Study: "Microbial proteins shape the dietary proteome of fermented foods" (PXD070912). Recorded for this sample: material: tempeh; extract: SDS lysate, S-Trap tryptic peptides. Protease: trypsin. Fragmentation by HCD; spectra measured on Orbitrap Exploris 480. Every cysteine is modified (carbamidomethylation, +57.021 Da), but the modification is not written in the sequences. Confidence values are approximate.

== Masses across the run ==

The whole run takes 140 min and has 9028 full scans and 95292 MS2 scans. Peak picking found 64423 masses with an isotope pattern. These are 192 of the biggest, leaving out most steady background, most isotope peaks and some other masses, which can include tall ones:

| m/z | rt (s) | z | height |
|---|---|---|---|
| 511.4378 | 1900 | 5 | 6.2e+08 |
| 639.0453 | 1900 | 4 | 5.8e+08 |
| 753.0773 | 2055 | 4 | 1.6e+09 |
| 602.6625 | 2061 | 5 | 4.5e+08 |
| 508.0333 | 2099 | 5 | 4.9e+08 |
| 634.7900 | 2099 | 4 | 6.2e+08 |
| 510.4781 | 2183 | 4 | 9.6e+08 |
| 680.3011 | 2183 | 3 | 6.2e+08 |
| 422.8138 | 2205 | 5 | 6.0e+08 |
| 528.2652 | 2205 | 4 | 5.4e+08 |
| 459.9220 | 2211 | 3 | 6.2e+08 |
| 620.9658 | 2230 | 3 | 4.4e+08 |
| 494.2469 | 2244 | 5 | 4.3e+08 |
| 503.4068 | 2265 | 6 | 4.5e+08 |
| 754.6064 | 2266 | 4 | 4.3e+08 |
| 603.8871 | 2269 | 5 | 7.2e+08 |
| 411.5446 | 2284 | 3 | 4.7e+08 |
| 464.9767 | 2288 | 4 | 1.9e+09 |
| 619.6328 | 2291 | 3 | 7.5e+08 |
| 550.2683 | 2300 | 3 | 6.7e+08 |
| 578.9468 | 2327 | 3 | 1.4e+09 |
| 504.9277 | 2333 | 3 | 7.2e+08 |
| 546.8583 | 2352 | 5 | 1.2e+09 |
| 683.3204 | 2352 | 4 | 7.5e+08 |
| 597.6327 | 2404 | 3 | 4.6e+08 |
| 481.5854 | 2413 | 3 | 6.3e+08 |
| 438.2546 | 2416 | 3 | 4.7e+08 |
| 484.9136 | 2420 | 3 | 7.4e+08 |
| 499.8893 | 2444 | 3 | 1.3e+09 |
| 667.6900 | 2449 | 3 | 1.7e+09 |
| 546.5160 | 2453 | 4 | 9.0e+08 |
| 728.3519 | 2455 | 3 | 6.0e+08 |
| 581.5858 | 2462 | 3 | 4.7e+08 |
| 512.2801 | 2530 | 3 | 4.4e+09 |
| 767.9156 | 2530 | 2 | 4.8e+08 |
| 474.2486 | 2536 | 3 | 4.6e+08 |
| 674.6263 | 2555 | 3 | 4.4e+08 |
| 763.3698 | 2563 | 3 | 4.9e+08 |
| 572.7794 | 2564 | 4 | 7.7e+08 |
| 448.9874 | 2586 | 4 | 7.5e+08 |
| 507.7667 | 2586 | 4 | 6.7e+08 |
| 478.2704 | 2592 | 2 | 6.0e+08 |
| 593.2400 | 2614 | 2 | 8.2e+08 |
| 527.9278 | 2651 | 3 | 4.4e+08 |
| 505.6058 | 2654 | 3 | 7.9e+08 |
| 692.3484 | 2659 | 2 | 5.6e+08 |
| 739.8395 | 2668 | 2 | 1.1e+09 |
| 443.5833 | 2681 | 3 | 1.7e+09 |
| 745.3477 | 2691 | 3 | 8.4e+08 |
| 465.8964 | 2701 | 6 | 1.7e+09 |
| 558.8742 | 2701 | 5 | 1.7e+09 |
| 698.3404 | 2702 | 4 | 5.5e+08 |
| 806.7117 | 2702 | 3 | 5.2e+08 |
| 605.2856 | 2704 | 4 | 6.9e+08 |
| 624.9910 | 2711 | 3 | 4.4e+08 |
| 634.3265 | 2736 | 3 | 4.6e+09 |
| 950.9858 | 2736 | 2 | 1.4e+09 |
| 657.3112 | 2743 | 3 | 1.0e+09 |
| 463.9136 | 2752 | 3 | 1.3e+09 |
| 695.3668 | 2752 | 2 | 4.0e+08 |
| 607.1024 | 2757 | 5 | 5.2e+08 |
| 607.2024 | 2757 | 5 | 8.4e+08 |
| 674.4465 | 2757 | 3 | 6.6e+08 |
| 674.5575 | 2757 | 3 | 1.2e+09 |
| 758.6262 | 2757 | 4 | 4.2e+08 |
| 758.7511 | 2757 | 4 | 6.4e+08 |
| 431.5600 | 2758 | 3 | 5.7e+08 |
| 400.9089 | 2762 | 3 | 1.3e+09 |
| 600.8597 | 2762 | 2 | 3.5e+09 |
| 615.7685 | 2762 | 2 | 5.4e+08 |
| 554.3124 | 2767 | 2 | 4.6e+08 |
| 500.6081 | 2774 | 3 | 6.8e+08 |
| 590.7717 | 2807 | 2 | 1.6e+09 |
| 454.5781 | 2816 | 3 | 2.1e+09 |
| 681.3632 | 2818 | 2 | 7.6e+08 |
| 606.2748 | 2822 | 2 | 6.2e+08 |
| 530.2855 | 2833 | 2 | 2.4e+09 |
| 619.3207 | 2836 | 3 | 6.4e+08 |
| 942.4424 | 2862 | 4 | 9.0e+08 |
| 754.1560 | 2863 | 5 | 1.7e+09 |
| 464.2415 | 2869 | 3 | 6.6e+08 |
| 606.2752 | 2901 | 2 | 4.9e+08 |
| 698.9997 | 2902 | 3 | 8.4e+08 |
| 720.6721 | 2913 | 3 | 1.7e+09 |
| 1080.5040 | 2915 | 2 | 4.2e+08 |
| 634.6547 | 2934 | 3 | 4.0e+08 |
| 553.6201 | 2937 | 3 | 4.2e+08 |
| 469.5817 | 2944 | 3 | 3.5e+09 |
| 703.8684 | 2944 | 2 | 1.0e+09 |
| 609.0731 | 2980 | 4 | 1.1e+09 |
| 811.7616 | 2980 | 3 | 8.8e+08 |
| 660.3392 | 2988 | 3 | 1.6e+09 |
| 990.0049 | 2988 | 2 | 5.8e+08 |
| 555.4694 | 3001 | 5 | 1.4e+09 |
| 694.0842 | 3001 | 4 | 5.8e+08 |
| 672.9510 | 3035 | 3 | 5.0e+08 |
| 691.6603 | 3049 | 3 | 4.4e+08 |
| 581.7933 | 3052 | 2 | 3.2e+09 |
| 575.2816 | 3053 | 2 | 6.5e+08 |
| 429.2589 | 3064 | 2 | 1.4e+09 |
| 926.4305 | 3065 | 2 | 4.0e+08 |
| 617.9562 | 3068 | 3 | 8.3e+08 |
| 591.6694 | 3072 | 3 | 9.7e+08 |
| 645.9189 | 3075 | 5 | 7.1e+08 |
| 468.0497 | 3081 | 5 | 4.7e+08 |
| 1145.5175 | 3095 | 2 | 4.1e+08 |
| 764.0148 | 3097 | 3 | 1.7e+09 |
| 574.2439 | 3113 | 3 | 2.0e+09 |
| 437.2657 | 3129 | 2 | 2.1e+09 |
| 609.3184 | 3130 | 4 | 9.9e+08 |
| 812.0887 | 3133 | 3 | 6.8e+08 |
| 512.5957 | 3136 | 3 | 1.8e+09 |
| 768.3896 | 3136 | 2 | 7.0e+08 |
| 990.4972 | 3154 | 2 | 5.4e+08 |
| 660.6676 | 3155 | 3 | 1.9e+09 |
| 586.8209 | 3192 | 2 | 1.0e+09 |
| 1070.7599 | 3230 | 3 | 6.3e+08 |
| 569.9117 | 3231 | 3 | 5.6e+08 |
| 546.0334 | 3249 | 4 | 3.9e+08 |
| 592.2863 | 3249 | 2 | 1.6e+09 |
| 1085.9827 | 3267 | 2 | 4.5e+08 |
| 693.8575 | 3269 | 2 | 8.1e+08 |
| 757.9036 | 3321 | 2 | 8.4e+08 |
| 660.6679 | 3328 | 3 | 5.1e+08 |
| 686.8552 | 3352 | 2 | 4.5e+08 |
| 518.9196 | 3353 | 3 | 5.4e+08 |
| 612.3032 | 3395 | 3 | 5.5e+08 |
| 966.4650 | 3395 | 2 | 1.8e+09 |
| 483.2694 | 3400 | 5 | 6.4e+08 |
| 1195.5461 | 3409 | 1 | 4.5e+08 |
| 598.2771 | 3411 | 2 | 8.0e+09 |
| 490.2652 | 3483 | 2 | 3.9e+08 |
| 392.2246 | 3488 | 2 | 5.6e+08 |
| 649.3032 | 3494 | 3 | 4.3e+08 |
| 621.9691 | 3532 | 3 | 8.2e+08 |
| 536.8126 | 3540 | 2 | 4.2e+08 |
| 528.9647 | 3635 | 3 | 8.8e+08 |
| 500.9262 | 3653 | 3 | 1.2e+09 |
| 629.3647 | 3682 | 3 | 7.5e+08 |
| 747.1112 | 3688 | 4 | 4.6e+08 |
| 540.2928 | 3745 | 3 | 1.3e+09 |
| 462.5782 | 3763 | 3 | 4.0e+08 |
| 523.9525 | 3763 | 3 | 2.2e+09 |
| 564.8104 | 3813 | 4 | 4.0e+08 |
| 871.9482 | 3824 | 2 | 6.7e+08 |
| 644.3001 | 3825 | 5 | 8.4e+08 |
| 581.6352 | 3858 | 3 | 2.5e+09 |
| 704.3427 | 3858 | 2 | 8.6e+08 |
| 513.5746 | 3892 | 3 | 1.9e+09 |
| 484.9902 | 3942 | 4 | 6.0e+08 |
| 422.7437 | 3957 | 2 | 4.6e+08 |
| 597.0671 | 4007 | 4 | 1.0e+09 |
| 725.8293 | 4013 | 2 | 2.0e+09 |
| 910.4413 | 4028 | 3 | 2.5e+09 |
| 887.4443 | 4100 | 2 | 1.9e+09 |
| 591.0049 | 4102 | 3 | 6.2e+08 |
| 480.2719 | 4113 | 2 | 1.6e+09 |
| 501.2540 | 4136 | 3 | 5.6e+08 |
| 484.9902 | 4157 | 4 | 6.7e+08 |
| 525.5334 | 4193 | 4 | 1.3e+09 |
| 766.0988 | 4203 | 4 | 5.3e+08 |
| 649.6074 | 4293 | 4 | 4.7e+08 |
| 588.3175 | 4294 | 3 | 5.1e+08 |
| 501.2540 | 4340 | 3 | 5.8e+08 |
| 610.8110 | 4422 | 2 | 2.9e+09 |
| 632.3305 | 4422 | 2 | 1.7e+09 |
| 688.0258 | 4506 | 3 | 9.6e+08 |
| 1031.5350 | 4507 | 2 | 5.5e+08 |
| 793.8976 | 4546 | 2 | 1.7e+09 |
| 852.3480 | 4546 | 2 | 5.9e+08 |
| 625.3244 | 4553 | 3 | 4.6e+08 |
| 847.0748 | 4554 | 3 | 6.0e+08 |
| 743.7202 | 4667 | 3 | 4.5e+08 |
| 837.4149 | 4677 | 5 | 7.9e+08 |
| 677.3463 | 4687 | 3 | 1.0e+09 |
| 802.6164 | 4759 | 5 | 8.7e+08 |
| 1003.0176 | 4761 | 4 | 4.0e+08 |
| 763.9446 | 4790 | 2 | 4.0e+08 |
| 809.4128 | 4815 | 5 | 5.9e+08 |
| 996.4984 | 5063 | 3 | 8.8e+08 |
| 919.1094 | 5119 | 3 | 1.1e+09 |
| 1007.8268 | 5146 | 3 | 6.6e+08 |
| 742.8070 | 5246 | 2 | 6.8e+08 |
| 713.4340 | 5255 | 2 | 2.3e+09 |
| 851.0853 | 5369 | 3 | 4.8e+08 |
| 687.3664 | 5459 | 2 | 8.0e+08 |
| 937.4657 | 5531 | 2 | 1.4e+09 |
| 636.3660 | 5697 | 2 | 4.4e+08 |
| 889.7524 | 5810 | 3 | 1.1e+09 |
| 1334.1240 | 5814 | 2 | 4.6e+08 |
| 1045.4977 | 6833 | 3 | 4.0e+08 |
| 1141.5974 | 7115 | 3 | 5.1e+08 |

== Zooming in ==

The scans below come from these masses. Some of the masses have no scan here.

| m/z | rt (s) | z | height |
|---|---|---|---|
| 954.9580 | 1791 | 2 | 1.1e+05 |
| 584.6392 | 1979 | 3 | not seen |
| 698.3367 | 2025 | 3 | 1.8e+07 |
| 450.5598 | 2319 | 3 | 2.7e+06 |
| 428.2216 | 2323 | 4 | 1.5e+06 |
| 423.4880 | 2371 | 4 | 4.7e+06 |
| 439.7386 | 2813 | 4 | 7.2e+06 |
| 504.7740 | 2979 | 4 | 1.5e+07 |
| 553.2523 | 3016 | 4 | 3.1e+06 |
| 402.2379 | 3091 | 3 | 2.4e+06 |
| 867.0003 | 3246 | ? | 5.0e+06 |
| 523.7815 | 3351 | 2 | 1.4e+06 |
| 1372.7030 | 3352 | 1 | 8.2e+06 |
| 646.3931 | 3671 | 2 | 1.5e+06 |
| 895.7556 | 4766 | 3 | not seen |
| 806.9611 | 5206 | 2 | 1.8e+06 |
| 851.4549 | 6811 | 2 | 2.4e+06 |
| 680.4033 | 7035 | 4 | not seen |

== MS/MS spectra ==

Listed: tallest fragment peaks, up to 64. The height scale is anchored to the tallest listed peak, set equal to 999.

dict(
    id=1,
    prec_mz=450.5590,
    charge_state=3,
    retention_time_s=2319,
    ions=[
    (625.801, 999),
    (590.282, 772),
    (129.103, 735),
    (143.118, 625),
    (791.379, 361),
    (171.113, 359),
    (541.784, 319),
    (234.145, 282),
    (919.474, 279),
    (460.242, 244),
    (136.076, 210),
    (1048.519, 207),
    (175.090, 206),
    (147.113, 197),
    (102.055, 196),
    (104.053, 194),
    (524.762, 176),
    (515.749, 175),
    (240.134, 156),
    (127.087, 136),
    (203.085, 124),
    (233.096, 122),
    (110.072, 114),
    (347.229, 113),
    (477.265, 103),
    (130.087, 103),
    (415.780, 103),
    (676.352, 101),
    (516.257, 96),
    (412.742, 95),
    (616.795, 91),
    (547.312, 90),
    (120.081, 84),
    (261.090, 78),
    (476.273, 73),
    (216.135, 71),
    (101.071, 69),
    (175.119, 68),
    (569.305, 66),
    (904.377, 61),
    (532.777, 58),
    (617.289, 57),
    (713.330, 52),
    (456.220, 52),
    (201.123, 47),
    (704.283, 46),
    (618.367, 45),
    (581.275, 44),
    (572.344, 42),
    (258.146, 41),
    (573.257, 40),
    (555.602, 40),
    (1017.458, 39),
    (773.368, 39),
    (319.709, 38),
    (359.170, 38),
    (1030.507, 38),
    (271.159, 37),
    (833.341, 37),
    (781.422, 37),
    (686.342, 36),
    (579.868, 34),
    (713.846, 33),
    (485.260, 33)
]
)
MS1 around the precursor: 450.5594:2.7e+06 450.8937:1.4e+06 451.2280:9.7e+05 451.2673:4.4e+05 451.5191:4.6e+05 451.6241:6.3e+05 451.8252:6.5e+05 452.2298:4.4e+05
Ions assigned: 147.113 y1; 234.145 y2; 347.229 y3; 476.273 y4; 547.312 y5; 676.352 y6; 791.379 y7; 919.474 y8; 460.242 y8++; 1048.519 y9; 524.762 y9++; 590.282 y10++; 625.801 y11++; 171.113 b2; 129.103 y1-H2O; 130.087 y1-NH3; 216.135 y2-H2O; 773.368 y7-H2O; 1030.507 y9-H2O; 581.275 y10-H2O++; 616.795 y11-H2O++; 617.289 y11-NH3++; 143.118 a2; 175.090 int(AM-CO); 201.123 int(LS); 203.085 int(AM); 233.096 int(ME-CO); 240.134 int(EK-H2O); 258.146 int(EK); 261.090 int(ME); 102.055 E immonium; 104.053 M immonium
Possible identities:
  VAMEKDEAELSK (confidence 99%)

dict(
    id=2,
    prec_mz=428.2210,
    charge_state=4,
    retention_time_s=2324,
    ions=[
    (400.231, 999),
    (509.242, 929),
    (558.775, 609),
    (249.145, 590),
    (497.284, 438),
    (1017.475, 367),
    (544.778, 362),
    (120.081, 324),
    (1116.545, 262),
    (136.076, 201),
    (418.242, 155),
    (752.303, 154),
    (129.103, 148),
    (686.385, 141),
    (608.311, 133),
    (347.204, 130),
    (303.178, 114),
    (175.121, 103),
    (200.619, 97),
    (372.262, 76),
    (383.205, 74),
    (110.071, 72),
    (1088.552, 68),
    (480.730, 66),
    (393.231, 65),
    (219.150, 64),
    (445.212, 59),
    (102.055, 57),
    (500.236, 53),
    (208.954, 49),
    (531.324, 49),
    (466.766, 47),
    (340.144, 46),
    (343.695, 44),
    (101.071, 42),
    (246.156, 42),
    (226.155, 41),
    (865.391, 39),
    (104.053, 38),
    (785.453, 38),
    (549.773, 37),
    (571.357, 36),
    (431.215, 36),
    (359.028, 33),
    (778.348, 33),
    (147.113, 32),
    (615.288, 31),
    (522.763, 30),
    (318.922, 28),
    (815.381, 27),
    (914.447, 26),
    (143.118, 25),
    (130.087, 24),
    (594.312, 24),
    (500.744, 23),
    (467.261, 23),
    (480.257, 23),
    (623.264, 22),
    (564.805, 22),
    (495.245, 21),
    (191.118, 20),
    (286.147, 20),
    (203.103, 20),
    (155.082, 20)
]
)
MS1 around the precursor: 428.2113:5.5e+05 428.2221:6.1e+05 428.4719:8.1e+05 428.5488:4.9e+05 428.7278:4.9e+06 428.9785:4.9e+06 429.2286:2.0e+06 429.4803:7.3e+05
Ions assigned: 147.113 y1; 372.262 y3; 571.357 y5; 686.385 y6; 343.695 y6++; 785.453 y7; 393.231 y7++; 466.766 y8++; 615.288 b5; 778.348 b6; 129.103 y1-H2O; 130.087 y1-NH3; 101.071 Q immonium; 102.055 E immonium; 120.081 F immonium; 136.076 Y immonium
Possible identities:
  NQRESYFVDAQPKK (confidence 90%)

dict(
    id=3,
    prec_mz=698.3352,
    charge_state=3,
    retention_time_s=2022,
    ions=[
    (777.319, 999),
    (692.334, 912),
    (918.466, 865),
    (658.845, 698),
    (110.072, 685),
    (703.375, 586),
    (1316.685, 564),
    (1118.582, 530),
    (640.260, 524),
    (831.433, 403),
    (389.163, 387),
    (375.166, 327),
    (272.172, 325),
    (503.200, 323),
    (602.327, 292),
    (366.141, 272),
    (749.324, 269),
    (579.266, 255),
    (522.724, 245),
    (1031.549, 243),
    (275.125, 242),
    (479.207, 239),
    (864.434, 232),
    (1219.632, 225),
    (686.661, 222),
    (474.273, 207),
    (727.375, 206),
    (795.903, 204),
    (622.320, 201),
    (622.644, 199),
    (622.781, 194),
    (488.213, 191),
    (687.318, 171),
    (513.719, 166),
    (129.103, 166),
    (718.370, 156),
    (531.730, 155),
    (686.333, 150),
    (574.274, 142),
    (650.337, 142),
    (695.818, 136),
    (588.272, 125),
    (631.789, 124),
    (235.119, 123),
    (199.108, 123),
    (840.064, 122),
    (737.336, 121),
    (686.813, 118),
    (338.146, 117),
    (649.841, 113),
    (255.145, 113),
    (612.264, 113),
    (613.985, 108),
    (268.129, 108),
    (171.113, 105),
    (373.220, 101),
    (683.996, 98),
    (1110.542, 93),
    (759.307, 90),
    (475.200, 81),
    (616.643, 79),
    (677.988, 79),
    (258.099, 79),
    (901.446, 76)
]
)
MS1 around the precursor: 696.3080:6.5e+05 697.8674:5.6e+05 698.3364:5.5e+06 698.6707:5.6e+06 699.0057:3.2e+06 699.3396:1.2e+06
Ions assigned: no assignments
Possible identities: no reliable match

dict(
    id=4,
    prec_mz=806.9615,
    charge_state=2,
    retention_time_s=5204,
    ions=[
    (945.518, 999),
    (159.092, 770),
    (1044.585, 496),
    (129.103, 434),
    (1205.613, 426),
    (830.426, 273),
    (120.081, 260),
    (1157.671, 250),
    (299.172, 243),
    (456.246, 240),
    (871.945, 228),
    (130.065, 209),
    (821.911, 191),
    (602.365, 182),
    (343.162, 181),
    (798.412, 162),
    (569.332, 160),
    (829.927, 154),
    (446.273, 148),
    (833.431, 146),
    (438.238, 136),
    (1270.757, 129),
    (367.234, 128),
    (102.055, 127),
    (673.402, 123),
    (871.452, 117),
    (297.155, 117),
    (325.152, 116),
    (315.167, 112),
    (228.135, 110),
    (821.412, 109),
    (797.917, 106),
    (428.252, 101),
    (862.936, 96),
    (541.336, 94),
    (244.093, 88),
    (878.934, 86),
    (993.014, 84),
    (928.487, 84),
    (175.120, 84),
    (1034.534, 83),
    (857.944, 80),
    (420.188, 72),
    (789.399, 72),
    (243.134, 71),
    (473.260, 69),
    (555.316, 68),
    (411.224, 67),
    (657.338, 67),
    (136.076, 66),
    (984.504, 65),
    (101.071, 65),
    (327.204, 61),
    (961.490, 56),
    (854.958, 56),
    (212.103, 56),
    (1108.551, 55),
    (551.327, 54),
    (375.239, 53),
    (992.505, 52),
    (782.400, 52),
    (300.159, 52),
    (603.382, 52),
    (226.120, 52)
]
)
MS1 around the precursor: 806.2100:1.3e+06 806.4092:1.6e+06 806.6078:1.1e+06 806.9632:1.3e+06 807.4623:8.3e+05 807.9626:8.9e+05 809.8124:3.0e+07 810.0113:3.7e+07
Ions assigned: 945.518 y9; 473.260 y9++; 1044.585 y10; 1157.671 y11; 1270.757 y12; 244.093 b3; 343.162 b4; 456.246 b5; 569.332 b6; 129.103 y1-H2O; 928.487 y9-NH3; 325.152 b4-H2O; 438.238 b5-H2O; 102.055 a1; 315.167 a4; 428.252 a5; 541.336 a6; 327.204 int(GGVL); 657.338 int(PQNFAV); 101.071 Q immonium; 120.081 F immonium
Possible identities:
  EGGVLIVPQNFAVAAK (confidence 90%)

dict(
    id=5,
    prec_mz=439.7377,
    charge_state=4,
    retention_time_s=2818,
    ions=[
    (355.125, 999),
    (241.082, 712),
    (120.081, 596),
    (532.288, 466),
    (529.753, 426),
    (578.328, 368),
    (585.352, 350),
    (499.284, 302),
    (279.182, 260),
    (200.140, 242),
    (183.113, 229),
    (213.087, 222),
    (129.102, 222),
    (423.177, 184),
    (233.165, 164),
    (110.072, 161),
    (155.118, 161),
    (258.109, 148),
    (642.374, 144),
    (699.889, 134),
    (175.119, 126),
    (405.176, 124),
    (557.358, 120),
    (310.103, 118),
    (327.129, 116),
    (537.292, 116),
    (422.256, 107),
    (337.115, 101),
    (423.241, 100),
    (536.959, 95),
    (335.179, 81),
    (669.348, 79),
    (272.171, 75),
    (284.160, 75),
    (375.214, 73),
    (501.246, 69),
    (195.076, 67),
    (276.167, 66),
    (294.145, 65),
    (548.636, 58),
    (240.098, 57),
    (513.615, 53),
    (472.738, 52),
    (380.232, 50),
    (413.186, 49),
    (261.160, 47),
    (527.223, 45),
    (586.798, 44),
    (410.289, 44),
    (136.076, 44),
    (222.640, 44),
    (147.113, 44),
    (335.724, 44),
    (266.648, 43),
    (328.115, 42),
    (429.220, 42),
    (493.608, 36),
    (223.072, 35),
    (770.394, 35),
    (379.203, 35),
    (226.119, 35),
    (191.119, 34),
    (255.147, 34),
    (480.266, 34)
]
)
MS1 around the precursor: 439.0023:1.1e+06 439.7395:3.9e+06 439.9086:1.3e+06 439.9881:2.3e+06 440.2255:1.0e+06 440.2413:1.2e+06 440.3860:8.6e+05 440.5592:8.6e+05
Ions assigned: 175.119 y1; 272.171 y2; 532.288 y4; 266.648 y4++; 669.348 y5; 335.179 y5++; 770.394 y6; 429.220 y7++; 472.738 y8++; 501.246 y9++; 529.753 y10++; 536.959 y15+++; 375.214 b3; 585.352 b5; 255.147 y2-NH3; 191.119 a2; 557.358 a5; 110.072 H immonium; 120.081 F immonium; 136.076 Y immonium; 537.292 y15+++ 13C
Possible identities:
  FARPILGGSSTHPYPR (confidence 99%)

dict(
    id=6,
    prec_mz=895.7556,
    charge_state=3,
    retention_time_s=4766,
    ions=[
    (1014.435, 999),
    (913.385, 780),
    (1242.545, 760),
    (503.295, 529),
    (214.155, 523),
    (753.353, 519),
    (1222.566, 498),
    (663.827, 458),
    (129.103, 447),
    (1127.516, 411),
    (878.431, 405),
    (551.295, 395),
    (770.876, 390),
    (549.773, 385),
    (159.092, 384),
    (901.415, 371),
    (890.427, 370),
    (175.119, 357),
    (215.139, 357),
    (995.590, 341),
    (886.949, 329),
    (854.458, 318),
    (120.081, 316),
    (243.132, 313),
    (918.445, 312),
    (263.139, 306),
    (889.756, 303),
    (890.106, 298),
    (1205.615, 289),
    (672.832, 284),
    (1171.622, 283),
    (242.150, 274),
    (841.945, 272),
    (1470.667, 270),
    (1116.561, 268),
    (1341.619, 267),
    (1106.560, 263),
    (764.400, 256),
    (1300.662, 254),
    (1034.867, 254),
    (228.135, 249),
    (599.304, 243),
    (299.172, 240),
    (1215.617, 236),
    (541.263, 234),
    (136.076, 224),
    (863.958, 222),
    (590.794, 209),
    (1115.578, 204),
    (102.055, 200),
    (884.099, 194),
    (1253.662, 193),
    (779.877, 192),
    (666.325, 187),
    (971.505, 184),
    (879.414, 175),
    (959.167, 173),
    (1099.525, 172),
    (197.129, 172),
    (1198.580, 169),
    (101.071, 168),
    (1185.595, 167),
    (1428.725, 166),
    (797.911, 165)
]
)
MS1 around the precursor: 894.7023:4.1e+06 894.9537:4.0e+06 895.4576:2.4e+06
Ions assigned: 175.119 y1; 551.295 y5; 666.325 y6; 753.353 y7; 913.385 y8; 1014.435 y9; 1127.516 y10; 1242.545 y11; 1341.619 y12; 1470.667 y13; 1222.566 y22++; 242.150 b2; 918.445 b8; 1215.617 b11; 672.832 b12++; 779.877 b14++; 886.949 b16++; 901.415 b8-NH3; 1099.525 b10-NH3; 549.773 b10-H2O++; 1198.580 b11-NH3; 599.304 b11-H2O++; 663.827 b12-H2O++; 770.876 b14-H2O++; 878.431 b16-NH3++; 101.071 a1; 214.155 a2; 889.756 precursor-H2O+++; 197.129 int(LT-H2O); 215.139 int(LT); 102.055 E immonium; 120.081 F immonium
Possible identities:
  QIFDSRGNPTVEVDLTCSDGTFAR (confidence 99%)

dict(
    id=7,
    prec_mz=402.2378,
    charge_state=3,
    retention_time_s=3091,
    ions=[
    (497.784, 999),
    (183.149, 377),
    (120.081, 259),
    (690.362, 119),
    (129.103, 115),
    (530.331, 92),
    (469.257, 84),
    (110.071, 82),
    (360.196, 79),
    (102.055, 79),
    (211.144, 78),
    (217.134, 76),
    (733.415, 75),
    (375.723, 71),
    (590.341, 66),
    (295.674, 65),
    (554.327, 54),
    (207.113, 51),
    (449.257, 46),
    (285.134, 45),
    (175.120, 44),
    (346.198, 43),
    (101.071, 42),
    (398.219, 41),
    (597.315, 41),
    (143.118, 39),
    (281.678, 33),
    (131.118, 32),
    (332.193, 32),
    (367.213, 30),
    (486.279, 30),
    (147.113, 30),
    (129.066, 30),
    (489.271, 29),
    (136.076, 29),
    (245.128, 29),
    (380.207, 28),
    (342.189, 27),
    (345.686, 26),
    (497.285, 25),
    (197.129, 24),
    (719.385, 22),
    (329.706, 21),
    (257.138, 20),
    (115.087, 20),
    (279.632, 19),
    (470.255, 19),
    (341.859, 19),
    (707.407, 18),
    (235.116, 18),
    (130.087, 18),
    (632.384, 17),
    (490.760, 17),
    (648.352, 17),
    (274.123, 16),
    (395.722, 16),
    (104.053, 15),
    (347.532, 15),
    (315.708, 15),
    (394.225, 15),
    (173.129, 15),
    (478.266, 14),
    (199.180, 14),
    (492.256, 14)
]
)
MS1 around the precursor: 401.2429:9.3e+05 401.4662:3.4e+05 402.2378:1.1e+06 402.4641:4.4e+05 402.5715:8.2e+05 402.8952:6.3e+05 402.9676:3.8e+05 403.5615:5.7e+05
Ions assigned: 175.120 y1; 497.285 y4; 375.723 y6++; 449.257 y7++; 497.784 y8++; 332.193 y8+++; 554.327 y9++; 211.144 b2; 733.415 y6-NH3; 367.213 y6-NH3++; 489.271 y8-NH3++; 346.198 b6-NH3++; 183.149 a2; 217.134 int(PF-CO); 245.128 int(PF); 101.071 Q immonium; 120.081 F immonium
Possible identities:
  PIPFPRPQPR (confidence 99%)

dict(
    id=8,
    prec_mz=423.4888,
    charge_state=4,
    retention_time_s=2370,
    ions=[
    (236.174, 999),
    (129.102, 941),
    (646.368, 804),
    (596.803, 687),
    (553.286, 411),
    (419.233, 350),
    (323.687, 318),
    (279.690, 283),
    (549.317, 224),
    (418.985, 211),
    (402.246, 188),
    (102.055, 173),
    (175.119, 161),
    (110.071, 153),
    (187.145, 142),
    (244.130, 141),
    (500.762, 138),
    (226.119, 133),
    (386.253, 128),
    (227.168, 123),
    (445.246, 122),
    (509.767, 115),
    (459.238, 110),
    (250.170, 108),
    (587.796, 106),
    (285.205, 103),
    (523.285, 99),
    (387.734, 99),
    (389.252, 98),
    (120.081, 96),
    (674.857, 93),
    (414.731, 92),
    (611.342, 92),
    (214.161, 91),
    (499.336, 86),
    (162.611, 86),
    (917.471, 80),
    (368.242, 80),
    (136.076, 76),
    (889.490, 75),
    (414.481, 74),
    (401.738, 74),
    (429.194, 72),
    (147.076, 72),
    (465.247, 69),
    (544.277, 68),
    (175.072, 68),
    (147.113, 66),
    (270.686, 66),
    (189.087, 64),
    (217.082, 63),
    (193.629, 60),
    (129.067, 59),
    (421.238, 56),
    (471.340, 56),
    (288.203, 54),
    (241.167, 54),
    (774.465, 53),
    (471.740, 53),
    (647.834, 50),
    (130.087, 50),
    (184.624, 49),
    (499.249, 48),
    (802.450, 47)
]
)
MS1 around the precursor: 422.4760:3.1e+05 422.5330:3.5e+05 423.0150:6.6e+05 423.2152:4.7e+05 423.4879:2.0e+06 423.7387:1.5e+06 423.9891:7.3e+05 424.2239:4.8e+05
Ions assigned: no assignments
Possible identities: no reliable match

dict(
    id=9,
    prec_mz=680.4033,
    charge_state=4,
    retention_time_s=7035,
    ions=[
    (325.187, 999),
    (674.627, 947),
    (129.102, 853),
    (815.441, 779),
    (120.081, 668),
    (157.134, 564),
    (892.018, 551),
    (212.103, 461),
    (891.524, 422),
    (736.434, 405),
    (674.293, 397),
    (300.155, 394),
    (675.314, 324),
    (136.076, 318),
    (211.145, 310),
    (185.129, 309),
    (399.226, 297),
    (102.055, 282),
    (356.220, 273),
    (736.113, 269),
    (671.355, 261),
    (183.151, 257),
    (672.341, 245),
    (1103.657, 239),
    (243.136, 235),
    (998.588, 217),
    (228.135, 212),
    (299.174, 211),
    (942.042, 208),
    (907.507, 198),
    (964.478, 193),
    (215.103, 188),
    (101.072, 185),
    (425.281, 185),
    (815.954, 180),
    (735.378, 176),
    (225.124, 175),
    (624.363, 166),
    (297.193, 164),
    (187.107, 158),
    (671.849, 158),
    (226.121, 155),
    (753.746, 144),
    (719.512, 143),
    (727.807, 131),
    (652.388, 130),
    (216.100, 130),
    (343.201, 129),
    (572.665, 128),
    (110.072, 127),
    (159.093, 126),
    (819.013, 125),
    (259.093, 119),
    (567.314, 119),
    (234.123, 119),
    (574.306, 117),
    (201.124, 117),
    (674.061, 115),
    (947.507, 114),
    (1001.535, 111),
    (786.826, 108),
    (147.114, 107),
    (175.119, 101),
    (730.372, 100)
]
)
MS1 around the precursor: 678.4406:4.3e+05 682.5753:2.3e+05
Ions assigned: 147.114 y1; 891.524 y16++; 942.042 y17++; 998.588 y18++; 1103.657 y20++; 736.113 y20+++; 185.129 b2; 300.155 b3; 399.226 b4; 129.102 y1-H2O; 157.134 a2; 101.072 Q immonium; 102.055 E immonium; 892.018 y16++ 13C
Possible identities:
  AIDVIPLLTPVVMEKIEAVVQSKPK isolated at M+1 (confidence 90%)

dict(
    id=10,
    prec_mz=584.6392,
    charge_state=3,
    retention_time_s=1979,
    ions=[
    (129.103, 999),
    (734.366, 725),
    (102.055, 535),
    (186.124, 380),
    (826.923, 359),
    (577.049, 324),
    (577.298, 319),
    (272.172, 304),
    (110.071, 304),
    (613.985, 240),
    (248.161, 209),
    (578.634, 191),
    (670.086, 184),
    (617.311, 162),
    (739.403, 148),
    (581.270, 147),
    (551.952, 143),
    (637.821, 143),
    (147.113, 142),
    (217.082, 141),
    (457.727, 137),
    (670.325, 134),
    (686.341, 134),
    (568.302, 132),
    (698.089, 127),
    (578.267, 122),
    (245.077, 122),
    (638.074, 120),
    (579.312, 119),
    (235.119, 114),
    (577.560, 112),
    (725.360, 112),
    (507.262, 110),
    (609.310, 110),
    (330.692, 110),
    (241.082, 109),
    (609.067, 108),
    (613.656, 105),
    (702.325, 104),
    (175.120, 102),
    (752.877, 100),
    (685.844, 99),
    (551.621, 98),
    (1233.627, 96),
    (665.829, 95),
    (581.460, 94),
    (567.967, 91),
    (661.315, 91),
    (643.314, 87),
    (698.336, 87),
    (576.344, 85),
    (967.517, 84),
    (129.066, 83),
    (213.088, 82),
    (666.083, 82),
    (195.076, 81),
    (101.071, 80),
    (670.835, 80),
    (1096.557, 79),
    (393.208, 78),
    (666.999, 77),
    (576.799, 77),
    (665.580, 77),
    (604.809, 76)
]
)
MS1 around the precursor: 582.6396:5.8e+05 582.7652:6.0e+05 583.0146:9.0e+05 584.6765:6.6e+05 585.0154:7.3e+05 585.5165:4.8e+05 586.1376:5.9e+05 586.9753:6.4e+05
Ions assigned: 147.113 y1; 248.161 y2; 576.344 y5; 739.403 y6; 967.517 y8; 1096.557 y9; 1233.627 y10; 617.311 y10++; 685.844 y11++; 734.366 y12++; 826.923 y14++; 551.621 y14+++; 393.208 b7++; 457.727 b8++; 507.262 b9++; 752.877 b13++; 725.360 y12-H2O++; 129.103 a2; 578.634 precursor-H2O+++; 186.124 int(GK); 235.119 int(PH); 102.055 E immonium; 110.071 H immonium; 551.952 y14+++ 13C; 686.341 y11++ 13C
Possible identities:
  VGKPHHEEVYAKETK (confidence 99%)

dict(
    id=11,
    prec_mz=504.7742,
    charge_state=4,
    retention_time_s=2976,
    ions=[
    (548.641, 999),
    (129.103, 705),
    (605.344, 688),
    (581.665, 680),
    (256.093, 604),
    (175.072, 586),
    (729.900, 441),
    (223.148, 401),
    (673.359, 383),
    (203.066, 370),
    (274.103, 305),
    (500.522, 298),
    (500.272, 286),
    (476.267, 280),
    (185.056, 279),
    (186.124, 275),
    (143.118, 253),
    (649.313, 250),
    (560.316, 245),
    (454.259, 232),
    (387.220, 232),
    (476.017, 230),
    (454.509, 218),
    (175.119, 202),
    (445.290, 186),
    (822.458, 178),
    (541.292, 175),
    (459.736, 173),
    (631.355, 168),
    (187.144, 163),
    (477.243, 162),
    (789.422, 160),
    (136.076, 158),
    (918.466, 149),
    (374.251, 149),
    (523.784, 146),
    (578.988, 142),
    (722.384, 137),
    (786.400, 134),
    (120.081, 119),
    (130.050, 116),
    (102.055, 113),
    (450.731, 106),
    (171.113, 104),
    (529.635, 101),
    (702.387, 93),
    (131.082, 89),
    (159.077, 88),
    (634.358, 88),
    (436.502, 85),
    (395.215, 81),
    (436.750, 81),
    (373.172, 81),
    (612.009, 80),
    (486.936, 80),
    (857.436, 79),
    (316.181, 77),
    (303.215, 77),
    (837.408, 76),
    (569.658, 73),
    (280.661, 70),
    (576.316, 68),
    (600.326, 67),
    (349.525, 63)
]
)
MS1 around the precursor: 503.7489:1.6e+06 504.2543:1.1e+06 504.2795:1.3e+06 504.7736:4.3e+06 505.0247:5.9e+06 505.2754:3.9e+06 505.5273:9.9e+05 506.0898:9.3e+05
Ions assigned: 175.119 y1; 303.215 y2; 374.251 y3; 445.290 y4; 223.148 y4++; 560.316 y5; 280.661 y5++; 631.355 y6; 316.181 y6++; 702.387 y7; 789.422 y8; 395.215 y8++; 918.466 y9; 459.736 y9++; 523.784 y10++; 349.525 y10+++; 387.220 y11+++; 673.359 y13++; 729.900 y14++; 486.936 y14+++; 529.635 y15+++; 822.458 y16++; 548.641 y16+++; 581.665 y17+++; 436.502 y17++++; 605.344 y18+++; 454.259 y18++++; 634.358 y19+++; 476.017 y19++++; 203.066 b2; 274.103 b3; 373.172 b4; 857.436 b9; 786.400 b16++; 450.731 y9-H2O++; 185.056 b2-H2O; 256.093 b3-H2O; 175.072 a2; 500.272 precursor-H2O++++; 500.522 precursor-NH3++++; 131.082 int(SA-CO); 143.118 int(AV-CO); 159.077 int(SA); 171.113 int(AV); 186.124 int(GK); 102.055 E immonium; 436.750 y17++++ 13C; 454.509 y18++++ 13C; 476.267 y19++++ 13C
Possible identities:
  DSAVGKLGELKESAADAAKR (confidence 99%)

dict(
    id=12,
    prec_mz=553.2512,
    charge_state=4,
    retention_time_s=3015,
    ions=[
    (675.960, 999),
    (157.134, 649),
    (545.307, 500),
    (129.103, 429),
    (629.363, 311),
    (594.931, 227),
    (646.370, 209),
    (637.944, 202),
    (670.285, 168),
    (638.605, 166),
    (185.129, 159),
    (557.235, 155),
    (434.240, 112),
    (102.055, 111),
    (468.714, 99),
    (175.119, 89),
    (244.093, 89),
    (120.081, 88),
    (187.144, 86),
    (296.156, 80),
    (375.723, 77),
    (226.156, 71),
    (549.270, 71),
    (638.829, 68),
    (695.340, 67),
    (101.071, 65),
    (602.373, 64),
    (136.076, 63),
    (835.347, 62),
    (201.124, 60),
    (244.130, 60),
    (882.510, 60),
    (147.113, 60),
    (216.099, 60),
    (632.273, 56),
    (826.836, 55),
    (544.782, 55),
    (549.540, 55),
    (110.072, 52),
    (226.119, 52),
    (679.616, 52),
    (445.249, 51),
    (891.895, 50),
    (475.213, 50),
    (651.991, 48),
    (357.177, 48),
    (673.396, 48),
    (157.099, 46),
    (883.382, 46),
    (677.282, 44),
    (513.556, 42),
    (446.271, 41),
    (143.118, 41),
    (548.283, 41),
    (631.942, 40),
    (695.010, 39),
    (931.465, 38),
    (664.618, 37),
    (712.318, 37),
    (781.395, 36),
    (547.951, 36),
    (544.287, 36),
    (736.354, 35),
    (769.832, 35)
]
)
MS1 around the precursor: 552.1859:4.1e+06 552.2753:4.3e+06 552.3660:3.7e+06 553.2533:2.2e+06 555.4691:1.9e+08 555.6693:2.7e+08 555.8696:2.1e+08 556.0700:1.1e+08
Ions assigned: 175.119 y1; 296.156 y4++; 468.714 y7++; 712.318 y11++; 475.213 y11+++; 769.832 y12++; 513.556 y12+++; 835.347 y13++; 557.235 y13+++; 891.895 y14++; 594.931 y14+++; 637.944 y15+++; 675.960 y16+++; 185.129 b2; 826.836 y13-NH3++; 883.382 y14-NH3++; 157.134 a2; 216.099 int(NE-CO); 244.093 int(NE); 357.177 int(INE); 102.055 E immonium
Possible identities:
  AINELMDESRDSEEMRER (confidence 99%)

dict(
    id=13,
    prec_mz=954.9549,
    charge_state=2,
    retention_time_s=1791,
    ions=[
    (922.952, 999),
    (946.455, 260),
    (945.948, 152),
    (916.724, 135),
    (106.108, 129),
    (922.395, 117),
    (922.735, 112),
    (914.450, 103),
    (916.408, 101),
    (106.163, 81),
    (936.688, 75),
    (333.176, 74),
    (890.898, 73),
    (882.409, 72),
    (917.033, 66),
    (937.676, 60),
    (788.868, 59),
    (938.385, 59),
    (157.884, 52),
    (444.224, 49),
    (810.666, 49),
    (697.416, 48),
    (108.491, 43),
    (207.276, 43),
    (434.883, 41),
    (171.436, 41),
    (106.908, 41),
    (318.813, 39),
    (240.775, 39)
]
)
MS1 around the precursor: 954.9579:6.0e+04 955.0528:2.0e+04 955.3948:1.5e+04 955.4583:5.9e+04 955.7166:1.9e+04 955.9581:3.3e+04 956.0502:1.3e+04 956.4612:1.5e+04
Ions assigned: no assignments
Possible identities: not identified

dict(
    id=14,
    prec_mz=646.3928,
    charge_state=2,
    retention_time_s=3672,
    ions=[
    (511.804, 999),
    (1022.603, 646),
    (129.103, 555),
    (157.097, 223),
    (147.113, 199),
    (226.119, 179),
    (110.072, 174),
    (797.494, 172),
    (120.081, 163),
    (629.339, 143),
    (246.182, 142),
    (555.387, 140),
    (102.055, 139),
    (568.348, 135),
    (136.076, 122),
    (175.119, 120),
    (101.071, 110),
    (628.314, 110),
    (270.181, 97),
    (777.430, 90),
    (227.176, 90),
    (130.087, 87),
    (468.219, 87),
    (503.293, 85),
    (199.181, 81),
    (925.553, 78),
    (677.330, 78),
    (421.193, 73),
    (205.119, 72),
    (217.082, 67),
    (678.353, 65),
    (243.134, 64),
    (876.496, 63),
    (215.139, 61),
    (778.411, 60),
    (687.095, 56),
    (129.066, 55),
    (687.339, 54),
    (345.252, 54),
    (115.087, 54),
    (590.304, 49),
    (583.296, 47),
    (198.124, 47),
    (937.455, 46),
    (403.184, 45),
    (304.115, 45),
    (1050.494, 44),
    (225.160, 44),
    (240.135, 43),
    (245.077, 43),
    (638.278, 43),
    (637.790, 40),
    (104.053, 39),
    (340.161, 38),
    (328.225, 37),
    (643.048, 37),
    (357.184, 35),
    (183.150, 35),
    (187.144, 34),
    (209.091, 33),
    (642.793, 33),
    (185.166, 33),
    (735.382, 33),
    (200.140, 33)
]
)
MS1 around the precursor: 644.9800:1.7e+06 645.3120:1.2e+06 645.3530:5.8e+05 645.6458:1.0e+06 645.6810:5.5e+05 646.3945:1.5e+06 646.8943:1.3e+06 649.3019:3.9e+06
Ions assigned: 147.113 y1; 246.182 y2; 345.252 y3; 555.387 y5; 797.494 y7; 925.553 y8; 1022.603 y9; 511.804 y9++; 568.348 y10++; 157.097 b2; 270.181 b3; 130.087 y1-NH3; 328.225 y3-NH3; 503.293 y9-NH3++; 129.103 a2; 198.124 int(PQ-CO); 226.119 int(PQ); 340.161 int(PQN); 468.219 int(PQNQ); 101.071 Q immonium
Possible identities:
  GVLPQNQPLVVK (confidence 70%)
  GVLPQNQPIVVK (confidence 25%)

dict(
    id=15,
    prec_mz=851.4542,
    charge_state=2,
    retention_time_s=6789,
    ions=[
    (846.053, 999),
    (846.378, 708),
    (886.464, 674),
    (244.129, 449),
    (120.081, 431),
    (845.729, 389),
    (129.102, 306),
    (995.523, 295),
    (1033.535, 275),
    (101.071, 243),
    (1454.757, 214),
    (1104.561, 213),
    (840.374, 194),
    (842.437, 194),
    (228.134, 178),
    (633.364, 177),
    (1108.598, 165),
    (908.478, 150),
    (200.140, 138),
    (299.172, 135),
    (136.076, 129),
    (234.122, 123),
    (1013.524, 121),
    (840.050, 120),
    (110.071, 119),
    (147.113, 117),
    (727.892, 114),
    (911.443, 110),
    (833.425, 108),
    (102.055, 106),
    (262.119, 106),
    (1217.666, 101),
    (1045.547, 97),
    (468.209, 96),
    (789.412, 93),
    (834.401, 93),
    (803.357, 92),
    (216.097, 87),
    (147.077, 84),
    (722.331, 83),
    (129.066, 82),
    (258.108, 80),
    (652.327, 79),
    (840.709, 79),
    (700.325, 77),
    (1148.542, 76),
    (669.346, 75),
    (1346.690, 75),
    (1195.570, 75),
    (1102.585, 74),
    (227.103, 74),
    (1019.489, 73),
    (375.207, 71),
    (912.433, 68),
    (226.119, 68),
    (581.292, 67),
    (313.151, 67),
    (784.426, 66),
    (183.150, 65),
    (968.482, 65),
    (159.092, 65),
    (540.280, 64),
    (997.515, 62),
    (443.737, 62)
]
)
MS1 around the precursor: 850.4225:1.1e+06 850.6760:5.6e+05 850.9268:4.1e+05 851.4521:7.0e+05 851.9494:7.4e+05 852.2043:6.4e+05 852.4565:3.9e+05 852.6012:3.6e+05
Ions assigned: 147.113 y1; 789.412 y8; 886.464 y9; 443.737 y9++; 1033.535 y10; 1104.561 y11; 1217.666 y12; 1346.690 y13; 228.134 b2; 669.346 b6; 129.102 y1-H2O; 468.209 b4-NH3; 581.292 b5-NH3; 652.327 b6-NH3; 101.071 a1; 200.140 a2; 842.437 precursor-H2O++; 216.097 int(GSA); 299.172 int(QAV); 313.151 int(PGSA); 102.055 E immonium; 120.081 F immonium
Possible identities:
  QVQELAFPGSAQAVEK (confidence 90%)

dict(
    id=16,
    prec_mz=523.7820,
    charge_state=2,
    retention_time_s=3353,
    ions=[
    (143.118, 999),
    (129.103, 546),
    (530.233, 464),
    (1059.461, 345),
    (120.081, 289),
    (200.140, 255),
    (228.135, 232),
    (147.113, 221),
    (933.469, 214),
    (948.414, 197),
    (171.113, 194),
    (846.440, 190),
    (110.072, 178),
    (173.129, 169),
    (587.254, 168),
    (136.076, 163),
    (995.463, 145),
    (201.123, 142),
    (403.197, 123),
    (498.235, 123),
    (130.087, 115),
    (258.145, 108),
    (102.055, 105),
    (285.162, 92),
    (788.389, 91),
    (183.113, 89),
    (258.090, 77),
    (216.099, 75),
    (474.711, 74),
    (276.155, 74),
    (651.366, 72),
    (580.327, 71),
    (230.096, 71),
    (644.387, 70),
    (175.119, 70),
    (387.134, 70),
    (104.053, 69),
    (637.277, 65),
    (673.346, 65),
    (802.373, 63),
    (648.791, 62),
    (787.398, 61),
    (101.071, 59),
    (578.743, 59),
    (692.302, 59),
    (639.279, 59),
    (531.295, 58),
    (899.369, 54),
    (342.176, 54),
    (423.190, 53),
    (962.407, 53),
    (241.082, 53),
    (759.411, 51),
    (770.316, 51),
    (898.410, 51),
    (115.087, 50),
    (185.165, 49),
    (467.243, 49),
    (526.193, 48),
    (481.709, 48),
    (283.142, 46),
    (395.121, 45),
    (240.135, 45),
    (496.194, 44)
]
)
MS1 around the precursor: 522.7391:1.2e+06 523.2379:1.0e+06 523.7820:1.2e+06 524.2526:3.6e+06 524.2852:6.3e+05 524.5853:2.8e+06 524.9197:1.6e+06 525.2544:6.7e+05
Ions assigned: 403.197 y4; 531.295 y5; 644.387 y6; 759.411 y7; 846.440 y8; 933.469 y9; 467.243 y9++; 201.123 b2; 183.113 b2-H2O; 173.129 a2; 104.053 M immonium
Possible identities:
  ISSDLKPGMV (confidence 90%)

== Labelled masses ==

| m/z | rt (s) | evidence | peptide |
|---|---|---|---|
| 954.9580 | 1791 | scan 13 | unlabelled |
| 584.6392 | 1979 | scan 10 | VGKPHHEEVYAKETK |
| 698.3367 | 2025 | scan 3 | unlabelled |
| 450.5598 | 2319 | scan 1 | VAMEKDEAELSK |
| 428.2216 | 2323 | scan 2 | NQRESYFVDAQPKK |
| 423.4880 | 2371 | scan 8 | unlabelled |
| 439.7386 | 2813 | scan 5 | FARPILGGSSTHPYPR |
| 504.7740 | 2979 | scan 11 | DSAVGKLGELKESAADAAKR |
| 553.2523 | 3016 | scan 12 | AINELMDESRDSEEMRER |
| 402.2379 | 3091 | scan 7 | PIPFPRPQPR |
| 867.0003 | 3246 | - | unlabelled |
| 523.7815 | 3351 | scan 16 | ISSDLKPGMV |
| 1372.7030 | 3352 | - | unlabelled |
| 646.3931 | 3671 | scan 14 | GVLPQNQPLVVK (I or L uncertain) |
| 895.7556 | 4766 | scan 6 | QIFDSRGNPTVEVDLTCSDGTFAR |
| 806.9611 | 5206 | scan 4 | EGGVLIVPQNFAVAAK |
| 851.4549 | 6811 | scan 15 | QVQELAFPGSAQAVEK |
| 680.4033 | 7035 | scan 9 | AIDVIPLLTPVVMEKIEAVVQSKPK isolated at M+1 |